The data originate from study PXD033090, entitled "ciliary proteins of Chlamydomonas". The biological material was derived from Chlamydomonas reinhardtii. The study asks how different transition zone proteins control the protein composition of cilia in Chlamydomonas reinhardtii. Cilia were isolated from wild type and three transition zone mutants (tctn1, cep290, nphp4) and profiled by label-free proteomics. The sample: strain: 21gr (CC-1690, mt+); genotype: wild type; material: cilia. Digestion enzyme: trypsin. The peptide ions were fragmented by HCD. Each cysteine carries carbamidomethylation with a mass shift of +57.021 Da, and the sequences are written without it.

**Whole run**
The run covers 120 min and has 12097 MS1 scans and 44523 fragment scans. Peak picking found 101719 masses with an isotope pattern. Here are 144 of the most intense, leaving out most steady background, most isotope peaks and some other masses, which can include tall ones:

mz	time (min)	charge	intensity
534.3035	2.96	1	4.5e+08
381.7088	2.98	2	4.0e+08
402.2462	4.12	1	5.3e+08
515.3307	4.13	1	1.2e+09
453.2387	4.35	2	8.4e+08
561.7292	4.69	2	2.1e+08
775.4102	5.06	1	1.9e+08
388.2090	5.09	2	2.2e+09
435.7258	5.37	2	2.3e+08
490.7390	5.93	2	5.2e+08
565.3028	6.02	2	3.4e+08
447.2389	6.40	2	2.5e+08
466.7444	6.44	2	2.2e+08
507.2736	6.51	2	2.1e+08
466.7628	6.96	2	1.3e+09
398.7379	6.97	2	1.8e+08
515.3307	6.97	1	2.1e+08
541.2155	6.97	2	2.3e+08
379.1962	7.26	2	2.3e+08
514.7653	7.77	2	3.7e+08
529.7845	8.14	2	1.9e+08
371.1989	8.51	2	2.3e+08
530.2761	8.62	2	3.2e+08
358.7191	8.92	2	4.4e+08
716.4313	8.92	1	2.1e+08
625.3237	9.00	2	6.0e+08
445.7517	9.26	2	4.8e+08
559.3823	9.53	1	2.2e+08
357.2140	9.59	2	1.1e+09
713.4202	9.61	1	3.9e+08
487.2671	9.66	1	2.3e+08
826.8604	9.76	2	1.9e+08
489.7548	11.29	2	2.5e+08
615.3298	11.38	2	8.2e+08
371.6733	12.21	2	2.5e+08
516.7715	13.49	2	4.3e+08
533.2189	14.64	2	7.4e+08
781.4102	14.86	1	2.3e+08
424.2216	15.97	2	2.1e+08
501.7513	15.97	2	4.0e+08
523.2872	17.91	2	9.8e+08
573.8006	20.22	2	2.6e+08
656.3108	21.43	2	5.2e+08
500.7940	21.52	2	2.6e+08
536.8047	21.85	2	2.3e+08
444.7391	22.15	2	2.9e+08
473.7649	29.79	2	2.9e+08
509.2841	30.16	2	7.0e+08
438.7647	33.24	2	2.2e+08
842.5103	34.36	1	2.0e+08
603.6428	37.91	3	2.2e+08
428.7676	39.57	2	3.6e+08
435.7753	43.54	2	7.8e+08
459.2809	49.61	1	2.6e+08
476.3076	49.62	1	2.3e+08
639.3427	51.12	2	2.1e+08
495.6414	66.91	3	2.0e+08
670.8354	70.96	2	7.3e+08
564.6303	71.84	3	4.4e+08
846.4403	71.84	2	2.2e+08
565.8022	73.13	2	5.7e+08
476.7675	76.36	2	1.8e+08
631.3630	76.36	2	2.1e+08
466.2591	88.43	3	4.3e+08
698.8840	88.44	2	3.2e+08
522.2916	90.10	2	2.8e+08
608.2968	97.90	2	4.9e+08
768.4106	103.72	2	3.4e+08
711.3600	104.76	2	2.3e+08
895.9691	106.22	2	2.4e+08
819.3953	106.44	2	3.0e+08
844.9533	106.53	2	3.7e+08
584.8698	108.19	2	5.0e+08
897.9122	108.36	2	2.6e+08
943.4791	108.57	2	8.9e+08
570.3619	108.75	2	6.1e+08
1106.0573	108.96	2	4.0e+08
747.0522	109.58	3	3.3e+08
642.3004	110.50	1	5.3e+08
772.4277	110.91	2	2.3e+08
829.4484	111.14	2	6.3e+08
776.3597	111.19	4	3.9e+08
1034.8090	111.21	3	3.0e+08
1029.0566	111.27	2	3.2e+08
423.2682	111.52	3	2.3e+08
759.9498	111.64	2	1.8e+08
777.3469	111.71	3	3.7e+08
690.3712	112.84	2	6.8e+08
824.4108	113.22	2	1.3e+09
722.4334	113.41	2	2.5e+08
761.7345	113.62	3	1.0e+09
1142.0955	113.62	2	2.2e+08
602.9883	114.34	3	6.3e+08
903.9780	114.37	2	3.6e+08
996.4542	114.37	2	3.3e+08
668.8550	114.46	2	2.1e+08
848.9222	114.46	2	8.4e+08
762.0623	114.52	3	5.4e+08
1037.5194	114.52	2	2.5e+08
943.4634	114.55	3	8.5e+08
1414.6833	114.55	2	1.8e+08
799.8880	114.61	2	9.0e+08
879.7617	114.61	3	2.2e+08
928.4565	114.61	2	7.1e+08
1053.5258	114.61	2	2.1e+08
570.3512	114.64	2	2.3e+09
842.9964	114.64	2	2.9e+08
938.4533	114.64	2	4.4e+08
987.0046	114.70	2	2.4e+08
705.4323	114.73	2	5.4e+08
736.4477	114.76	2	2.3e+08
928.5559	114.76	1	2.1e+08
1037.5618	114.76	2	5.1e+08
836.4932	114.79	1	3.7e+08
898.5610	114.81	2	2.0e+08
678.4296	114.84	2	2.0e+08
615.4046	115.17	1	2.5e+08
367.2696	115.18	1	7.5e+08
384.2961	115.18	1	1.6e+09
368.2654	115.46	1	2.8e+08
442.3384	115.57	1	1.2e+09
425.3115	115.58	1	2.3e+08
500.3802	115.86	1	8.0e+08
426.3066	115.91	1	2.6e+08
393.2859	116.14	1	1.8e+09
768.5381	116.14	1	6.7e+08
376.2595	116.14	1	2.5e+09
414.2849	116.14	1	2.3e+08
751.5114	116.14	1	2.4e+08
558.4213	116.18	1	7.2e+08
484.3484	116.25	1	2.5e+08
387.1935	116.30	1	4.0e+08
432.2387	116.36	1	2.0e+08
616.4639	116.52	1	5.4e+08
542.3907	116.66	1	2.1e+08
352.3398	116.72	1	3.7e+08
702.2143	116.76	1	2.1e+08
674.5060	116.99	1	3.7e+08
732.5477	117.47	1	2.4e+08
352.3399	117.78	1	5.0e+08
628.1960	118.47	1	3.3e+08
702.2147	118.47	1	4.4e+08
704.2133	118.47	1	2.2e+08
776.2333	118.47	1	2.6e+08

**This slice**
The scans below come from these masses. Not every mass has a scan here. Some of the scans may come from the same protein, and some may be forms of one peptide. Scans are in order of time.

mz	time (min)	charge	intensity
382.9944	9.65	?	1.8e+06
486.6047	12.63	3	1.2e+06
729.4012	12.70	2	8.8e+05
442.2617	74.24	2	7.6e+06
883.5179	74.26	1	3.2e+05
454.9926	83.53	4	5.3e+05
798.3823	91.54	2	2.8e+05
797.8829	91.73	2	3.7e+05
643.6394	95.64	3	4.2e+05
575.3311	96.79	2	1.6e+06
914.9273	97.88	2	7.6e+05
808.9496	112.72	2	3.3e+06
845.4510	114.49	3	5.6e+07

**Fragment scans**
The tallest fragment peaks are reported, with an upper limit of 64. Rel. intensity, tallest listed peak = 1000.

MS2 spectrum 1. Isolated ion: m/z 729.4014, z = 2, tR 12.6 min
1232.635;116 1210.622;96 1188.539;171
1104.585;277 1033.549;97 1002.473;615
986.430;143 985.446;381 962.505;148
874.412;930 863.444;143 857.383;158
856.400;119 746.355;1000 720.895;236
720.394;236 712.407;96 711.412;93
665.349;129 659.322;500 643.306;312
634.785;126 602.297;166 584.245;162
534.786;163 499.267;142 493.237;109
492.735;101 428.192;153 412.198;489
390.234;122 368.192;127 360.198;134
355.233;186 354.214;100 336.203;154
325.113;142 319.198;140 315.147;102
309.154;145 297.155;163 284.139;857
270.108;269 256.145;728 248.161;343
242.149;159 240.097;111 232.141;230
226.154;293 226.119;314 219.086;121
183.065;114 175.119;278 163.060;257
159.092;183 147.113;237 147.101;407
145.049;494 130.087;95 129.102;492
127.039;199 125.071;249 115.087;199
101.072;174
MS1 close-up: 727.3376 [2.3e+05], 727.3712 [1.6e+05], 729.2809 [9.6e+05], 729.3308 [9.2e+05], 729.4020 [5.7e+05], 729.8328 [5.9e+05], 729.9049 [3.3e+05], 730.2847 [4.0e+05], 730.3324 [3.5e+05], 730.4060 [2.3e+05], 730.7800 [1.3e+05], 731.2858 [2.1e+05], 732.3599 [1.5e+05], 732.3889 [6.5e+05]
Assignments: 147.11 -> y1; 248.16 -> y2; 319.20 -> y3; 390.23 -> y4; 863.44 -> y9; 962.51 -> y10; 1033.55 -> y11; 1104.59 -> y12; 1232.64 -> y13; 665.35 -> y14++; 226.15 -> b2; 354.21 -> b3; 499.27 -> b10++; 534.79 -> b11++; 1210.62 -> b13; 129.10 -> y1-H2O; 130.09 -> y1-NH3; 336.20 -> b3-H2O; 720.39 -> precursor-H2O++; 720.90 -> precursor-NH3++; 242.15 -> AAV internal; 297.16 -> PQA internal; 368.19 -> PQAA internal; 101.07 -> immonium Q
Peptide candidates: {"KPQAAVTTAEAAATK": 0.99}
Protein: Flagellar associated protein (CHLRE_12g497450v5, A0A2K3D3H6)
Probably co-isolated: GDPWQQSGGGQQGR, charge 2, m/z 729.33; its peaks: 175.12 -> y1; 232.14 -> y2; 270.11 -> b3; 360.20 -> y3; 584.25 -> b5; 602.30 -> y6; 659.32 -> y7; 746.36 -> y8; 874.41 -> y9; 1002.47 -> y10; 1188.54 -> y11

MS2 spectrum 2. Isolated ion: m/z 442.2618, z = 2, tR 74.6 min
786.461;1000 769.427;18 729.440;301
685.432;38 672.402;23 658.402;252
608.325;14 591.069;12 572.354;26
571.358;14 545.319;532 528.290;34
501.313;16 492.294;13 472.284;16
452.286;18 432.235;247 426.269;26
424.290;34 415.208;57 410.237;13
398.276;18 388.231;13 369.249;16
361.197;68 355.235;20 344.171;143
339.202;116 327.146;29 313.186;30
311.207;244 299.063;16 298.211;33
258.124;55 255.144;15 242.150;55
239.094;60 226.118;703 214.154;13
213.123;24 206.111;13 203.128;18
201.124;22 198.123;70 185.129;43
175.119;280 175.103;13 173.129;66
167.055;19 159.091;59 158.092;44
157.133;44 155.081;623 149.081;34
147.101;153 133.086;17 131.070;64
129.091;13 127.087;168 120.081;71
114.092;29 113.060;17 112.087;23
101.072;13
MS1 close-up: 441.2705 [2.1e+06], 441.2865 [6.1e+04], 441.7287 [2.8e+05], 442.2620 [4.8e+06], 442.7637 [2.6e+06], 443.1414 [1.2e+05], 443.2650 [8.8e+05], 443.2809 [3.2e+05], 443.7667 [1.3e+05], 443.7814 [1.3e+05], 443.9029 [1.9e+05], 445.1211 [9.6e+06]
Assignments: 175.12 -> y1; 361.20 -> y2; 432.24 -> y3; 545.32 -> y4; 658.40 -> y5; 729.44 -> y6; 786.46 -> y7; 155.08 -> b2; 226.12 -> b3; 339.20 -> b4; 452.29 -> b5; 158.09 -> y1-NH3; 344.17 -> y2-NH3; 415.21 -> y3-NH3; 528.29 -> y4-NH3; 127.09 -> a2; 198.12 -> a3; 311.21 -> a4; 424.29 -> a5; 157.13 -> AI-CO internal; 185.13 -> AI internal; 242.15 -> GAI internal; 258.12 -> AW internal; 298.21 -> AIL internal; 355.24 -> GAIL internal; 369.25 -> AILA internal; 112.09 -> immonium R-NH3; 159.09 -> immonium W
Peptide candidates: {"PGAILAWR": 0.90}
Protein: Nucleoside diphosphate kinase 6 (CHLRE_16g654300v5, Q69B19)

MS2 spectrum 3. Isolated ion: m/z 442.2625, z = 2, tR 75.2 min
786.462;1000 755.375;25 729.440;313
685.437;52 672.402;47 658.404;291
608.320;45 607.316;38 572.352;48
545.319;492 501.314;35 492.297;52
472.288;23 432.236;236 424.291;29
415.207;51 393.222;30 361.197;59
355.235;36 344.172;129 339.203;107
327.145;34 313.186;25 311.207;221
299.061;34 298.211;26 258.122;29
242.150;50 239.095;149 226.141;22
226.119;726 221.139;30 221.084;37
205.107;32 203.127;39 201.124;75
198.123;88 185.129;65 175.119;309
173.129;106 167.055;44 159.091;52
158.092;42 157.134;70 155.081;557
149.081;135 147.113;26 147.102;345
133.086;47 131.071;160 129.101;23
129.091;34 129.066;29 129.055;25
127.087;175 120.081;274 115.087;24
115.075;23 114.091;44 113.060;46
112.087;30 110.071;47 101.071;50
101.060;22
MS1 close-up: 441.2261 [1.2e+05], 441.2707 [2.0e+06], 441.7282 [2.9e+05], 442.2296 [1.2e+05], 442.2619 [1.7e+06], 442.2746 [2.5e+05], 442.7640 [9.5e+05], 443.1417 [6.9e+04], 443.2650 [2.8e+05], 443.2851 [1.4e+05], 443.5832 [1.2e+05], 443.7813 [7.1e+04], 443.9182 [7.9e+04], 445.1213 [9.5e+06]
The same precursor as scan 2. Shared peaks include that scan's b4, y1, y2, y3, y4, y5, y6 and y7.
Assignments: 175.12 -> y1; 361.20 -> y2; 432.24 -> y3; 545.32 -> y4; 658.40 -> y5; 729.44 -> y6; 786.46 -> y7; 155.08 -> b2; 226.12 -> b3; 339.20 -> b4; 158.09 -> y1-NH3; 344.17 -> y2-NH3; 415.21 -> y3-NH3; 127.09 -> a2; 198.12 -> a3; 311.21 -> a4; 101.07 -> GA-CO internal; 129.07 -> GA internal; 157.13 -> AI-CO internal; 185.13 -> AI internal; 242.15 -> GAI internal; 258.12 -> AW internal; 298.21 -> AIL internal; 355.24 -> GAIL internal; 112.09 -> immonium R-NH3; 159.09 -> immonium W
Peptide candidates: {"PGAILAWR": 0.90}
Protein: Nucleoside diphosphate kinase 6 (CHLRE_16g654300v5, Q69B19)

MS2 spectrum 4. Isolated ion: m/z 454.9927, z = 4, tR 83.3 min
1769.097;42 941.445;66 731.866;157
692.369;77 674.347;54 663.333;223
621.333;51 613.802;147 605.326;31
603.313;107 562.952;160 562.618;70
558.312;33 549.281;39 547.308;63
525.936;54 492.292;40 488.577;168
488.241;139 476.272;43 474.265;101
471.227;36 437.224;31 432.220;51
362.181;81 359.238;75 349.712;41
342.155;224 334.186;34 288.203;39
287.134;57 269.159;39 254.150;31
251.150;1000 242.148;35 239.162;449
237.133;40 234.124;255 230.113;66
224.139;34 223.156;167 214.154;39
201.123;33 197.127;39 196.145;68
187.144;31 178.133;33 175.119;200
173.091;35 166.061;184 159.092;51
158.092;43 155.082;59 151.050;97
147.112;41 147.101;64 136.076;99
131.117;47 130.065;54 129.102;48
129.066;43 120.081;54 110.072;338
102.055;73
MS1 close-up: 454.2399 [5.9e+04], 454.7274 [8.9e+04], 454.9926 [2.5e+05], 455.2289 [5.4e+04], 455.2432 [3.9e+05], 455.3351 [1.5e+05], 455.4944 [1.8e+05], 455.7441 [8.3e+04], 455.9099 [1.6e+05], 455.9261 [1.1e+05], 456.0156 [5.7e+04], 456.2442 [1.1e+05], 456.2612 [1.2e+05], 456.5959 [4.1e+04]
Assignments: 175.12 -> y1; 432.22 -> y3; 941.45 -> y7; 471.23 -> y7++; 549.28 -> y8++; 613.80 -> y9++; 663.33 -> y10++; 731.87 -> y11++; 488.24 -> y11+++; 525.94 -> y12+++; 242.15 -> b2; 492.29 -> b4; 158.09 -> y1-NH3; 287.13 -> y2-NH3; 224.14 -> b2-H2O; 214.15 -> a2; 102.06 -> immonium E; 110.07 -> immonium H; 159.09 -> immonium W; 488.58 -> y11+++ isotope
Peptide candidates: {"LQLHVERPPWEQER": 0.99}
Protein: Flagellar associated protein (CHLRE_12g497450v5, A0A2K3D3H6)

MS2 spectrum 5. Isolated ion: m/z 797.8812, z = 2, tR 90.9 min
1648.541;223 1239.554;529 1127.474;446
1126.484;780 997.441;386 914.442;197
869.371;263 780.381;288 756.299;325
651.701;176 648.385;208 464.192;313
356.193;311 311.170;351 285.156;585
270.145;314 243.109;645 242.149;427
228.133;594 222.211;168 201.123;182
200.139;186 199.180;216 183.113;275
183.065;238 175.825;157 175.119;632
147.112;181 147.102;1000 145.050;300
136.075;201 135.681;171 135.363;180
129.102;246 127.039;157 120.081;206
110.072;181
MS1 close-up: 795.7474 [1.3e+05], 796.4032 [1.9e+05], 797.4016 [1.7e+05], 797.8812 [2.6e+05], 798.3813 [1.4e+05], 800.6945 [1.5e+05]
Assignments: 175.12 -> y1; 464.19 -> y3; 756.30 -> y5; 997.44 -> y7; 1126.48 -> y8; 228.13 -> b2; 285.16 -> b3; 356.19 -> b4; 200.14 -> a2; 242.15 -> QL internal; 243.11 -> NGA internal; 136.08 -> immonium Y
Peptide candidates: {"LNGAIEQLYECER": 0.99}
Protein: Uncharacterized protein (CHLRE_13g570200v5, A0A2K3CZL6)

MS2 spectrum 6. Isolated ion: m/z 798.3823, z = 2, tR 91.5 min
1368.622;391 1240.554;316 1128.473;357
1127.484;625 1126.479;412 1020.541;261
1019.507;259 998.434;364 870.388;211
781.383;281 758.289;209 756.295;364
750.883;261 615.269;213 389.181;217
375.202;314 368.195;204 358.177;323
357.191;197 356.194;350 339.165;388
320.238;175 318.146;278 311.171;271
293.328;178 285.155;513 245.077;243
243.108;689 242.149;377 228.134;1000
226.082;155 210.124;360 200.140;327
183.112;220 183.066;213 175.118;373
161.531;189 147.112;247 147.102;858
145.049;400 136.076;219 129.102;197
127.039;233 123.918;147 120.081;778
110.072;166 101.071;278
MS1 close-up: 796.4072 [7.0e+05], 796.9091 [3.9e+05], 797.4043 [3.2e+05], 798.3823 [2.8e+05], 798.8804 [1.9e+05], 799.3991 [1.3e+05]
Assignments: 175.12 -> y1; 756.30 -> y5; 1126.48 -> y8; 228.13 -> b2; 285.16 -> b3; 356.19 -> b4; 210.12 -> b2-H2O; 339.17 -> b4-NH3; 200.14 -> a2; 242.15 -> GAI internal; 243.11 -> NGA internal; 101.07 -> immonium Q; 136.08 -> immonium Y; 1127.48 -> y8 isotope
Peptide candidates: {"LNGAIEQLYECER isolated at M+1": 0.95}
Protein: Uncharacterized protein (CHLRE_13g570200v5, A0A2K3CZL6)

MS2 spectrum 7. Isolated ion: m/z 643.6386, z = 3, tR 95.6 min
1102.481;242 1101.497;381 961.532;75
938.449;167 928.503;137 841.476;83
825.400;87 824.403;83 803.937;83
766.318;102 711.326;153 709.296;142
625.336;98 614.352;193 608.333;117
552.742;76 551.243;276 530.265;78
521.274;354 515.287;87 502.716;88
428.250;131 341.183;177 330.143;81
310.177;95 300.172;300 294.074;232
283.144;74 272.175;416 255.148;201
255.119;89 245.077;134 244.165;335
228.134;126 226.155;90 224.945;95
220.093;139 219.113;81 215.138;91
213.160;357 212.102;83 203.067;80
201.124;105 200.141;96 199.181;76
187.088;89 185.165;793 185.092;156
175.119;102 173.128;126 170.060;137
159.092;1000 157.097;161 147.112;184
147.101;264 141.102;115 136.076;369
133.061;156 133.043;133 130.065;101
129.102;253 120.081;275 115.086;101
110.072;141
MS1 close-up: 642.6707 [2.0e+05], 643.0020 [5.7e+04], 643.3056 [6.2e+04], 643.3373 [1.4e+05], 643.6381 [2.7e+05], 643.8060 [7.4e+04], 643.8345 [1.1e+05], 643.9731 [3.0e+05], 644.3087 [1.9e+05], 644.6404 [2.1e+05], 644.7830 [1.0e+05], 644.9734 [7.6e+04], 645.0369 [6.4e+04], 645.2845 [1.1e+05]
Assignments: 147.11 -> y1; 310.18 -> y2; 521.27 -> y4; 502.72 -> y8++; 551.24 -> y9++; 709.30 -> y12++; 213.16 -> b2; 129.10 -> y1-H2O; 185.17 -> a2; 110.07 -> immonium H; 133.04 -> immonium C(cam); 136.08 -> immonium Y; 159.09 -> immonium W
Peptide candidates: {"VLWLSDNPCADHPNYK": 0.90}
Protein: Flagellar associated protein (CHLRE_14g625550v5, A0A2K3CYA1)

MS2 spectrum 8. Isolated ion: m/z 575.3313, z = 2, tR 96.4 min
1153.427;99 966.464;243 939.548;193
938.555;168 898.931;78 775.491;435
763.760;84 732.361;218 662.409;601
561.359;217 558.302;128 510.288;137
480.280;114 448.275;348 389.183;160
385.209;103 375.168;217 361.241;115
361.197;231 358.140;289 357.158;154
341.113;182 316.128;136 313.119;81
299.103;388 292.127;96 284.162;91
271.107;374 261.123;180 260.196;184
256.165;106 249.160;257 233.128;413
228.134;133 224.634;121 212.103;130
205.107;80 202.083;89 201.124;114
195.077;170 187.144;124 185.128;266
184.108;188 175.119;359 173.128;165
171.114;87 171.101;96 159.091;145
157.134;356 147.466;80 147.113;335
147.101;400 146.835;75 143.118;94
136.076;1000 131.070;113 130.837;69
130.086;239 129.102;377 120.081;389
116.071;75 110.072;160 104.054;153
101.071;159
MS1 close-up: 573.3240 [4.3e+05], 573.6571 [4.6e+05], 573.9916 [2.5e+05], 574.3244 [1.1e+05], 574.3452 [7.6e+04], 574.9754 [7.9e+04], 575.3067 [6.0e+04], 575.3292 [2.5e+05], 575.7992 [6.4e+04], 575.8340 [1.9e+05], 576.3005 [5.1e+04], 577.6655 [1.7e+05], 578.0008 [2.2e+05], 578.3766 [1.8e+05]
Assignments: 147.11 -> y1; 260.20 -> y2; 361.24 -> y3; 448.28 -> y4; 561.36 -> y5; 662.41 -> y6; 775.49 -> y7; 938.56 -> y8; 212.10 -> b2; 375.17 -> b3; 129.10 -> y1-H2O; 130.09 -> y1-NH3; 195.08 -> b2-NH3; 357.16 -> b3-H2O; 358.14 -> b3-NH3; 184.11 -> a2; 136.08 -> immonium Y
Peptide candidates: {"NPYLTLSTLK": 0.99}
Protein: Flagellar associated protein (CHLRE_12g497450v5, A0A2K3D3H6)

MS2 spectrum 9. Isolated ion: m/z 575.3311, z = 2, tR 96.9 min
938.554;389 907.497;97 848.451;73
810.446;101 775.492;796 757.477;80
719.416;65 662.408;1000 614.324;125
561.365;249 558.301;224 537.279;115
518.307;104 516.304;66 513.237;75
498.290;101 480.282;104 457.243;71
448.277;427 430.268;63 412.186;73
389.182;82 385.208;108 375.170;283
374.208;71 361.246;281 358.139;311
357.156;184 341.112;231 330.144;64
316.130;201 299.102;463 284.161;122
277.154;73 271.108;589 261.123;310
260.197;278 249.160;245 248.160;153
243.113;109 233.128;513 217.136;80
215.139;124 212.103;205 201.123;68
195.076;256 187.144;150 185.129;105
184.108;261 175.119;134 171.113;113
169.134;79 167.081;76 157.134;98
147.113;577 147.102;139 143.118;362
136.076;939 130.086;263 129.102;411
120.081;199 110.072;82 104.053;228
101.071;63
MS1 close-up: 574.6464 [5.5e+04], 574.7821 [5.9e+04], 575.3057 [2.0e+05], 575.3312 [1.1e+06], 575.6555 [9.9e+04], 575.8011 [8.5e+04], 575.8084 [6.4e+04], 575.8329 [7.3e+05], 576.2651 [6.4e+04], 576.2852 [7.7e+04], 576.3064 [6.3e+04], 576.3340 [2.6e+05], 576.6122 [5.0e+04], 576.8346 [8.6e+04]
Same precursor as scan 8. The peaks in common include scan 8's y1, y2, y3, y4, y5, y6, y7 and y8.
Assignments: 147.11 -> y1; 260.20 -> y2; 361.25 -> y3; 448.28 -> y4; 561.37 -> y5; 662.41 -> y6; 775.49 -> y7; 938.55 -> y8; 518.31 -> y9++; 212.10 -> b2; 375.17 -> b3; 129.10 -> y1-H2O; 130.09 -> y1-NH3; 430.27 -> y4-H2O; 757.48 -> y7-H2O; 195.08 -> b2-NH3; 357.16 -> b3-H2O; 358.14 -> b3-NH3; 184.11 -> a2; 187.14 -> LT-CO internal; 201.12 -> LS internal; 215.14 -> LT internal; 233.13 -> PY-CO internal; 249.16 -> YL-CO internal; 261.12 -> PY internal; 277.15 -> YL internal; 374.21 -> PYL internal; 136.08 -> immonium Y
Peptide candidates: {"NPYLTLSTLK": 0.99}
Protein: Flagellar associated protein (CHLRE_12g497450v5, A0A2K3D3H6)
Probably co-isolated: HASGLAPLAPPVPNEVR, charge 3, m/z 575.65; its peaks: 175.12 -> y1; 537.28 -> b6; 614.32 -> y5; 810.45 -> y7; 907.50 -> y8

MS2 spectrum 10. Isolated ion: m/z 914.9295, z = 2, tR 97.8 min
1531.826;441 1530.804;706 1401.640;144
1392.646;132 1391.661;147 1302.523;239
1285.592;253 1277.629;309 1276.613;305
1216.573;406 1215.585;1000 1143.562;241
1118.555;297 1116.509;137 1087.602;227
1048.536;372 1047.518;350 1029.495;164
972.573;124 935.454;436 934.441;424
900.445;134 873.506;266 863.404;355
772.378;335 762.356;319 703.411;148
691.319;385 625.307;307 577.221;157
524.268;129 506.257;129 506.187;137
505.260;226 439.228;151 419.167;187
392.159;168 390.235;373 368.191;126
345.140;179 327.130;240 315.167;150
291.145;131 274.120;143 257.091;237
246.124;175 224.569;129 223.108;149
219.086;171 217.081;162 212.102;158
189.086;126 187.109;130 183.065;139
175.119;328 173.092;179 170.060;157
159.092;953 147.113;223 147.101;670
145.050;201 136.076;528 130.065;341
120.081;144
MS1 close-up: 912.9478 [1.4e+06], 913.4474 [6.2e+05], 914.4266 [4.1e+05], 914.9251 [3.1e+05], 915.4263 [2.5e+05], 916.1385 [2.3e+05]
Assignments: no assignments
Peptide candidates: none found

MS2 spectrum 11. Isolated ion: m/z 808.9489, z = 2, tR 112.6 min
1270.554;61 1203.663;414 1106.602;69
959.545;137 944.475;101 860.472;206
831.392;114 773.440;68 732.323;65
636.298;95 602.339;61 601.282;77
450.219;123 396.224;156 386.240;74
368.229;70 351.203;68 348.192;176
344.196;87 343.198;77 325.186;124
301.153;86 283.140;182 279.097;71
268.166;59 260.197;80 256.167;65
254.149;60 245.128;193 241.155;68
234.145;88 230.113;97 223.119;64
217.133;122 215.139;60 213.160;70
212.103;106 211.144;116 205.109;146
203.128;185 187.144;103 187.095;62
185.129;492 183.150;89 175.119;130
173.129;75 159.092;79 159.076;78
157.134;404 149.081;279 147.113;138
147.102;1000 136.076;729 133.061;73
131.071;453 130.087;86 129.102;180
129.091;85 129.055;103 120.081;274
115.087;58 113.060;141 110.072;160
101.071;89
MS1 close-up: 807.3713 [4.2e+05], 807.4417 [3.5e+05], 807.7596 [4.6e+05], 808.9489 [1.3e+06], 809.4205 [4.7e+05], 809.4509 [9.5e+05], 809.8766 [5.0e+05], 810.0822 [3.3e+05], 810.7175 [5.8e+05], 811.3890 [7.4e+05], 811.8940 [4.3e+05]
Assignments: no assignments
Peptide candidates: none found

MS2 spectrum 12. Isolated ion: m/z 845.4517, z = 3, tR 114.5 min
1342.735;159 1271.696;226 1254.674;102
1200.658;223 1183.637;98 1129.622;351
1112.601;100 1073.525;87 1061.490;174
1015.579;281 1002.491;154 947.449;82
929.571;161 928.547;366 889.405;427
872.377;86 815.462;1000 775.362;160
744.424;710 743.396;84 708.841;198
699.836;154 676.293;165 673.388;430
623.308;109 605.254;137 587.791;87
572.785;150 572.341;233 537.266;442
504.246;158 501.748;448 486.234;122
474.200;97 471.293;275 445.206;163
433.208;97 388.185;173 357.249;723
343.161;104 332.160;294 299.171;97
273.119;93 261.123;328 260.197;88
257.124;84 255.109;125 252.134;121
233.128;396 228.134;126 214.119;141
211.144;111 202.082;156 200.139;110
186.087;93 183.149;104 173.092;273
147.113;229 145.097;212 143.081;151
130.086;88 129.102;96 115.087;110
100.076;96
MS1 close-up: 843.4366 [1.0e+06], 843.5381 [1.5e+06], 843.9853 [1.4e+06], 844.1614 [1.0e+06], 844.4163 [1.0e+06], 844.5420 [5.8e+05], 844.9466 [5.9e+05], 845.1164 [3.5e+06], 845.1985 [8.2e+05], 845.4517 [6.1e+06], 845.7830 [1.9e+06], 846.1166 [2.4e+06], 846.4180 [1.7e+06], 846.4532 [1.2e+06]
Assignments: no assignments
Peptide candidates: not identified

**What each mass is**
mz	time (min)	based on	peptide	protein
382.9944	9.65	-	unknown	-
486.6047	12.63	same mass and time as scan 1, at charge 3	KPQAAVTTAEAAATK	Flagellar associated protein (A0A2K3D3H6)
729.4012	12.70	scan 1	KPQAAVTTAEAAATK	Flagellar associated protein (A0A2K3D3H6)
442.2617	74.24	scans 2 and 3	PGAILAWR	Nucleoside diphosphate kinase 6 (Q69B19)
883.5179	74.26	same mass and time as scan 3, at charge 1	PGAILAWR	Nucleoside diphosphate kinase 6 (Q69B19)
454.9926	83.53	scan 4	LQLHVERPPWEQER	Flagellar associated protein (A0A2K3D3H6)
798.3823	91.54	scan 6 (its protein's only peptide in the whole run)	LNGAIEQLYECER isolated at M+1	Uncharacterized protein (A0A2K3CZL6) (rests on one peptide)
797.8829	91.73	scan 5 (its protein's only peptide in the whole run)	LNGAIEQLYECER	Uncharacterized protein (A0A2K3CZL6) (rests on one peptide)
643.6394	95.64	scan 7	VLWLSDNPCADHPNYK	Flagellar associated protein (A0A2K3CYA1)
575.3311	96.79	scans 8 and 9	NPYLTLSTLK	Flagellar associated protein (A0A2K3D3H6)
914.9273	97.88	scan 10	unknown	-
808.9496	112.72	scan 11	unknown	-
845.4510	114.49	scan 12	unknown	-

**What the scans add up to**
- Scans 1, 4, 8 and 9: 3 peptides of Flagellar associated protein (CHLRE_12g497450v5, A0A2K3D3H6). These scans cover residues 9-33 and 588-601 of its 601 residues.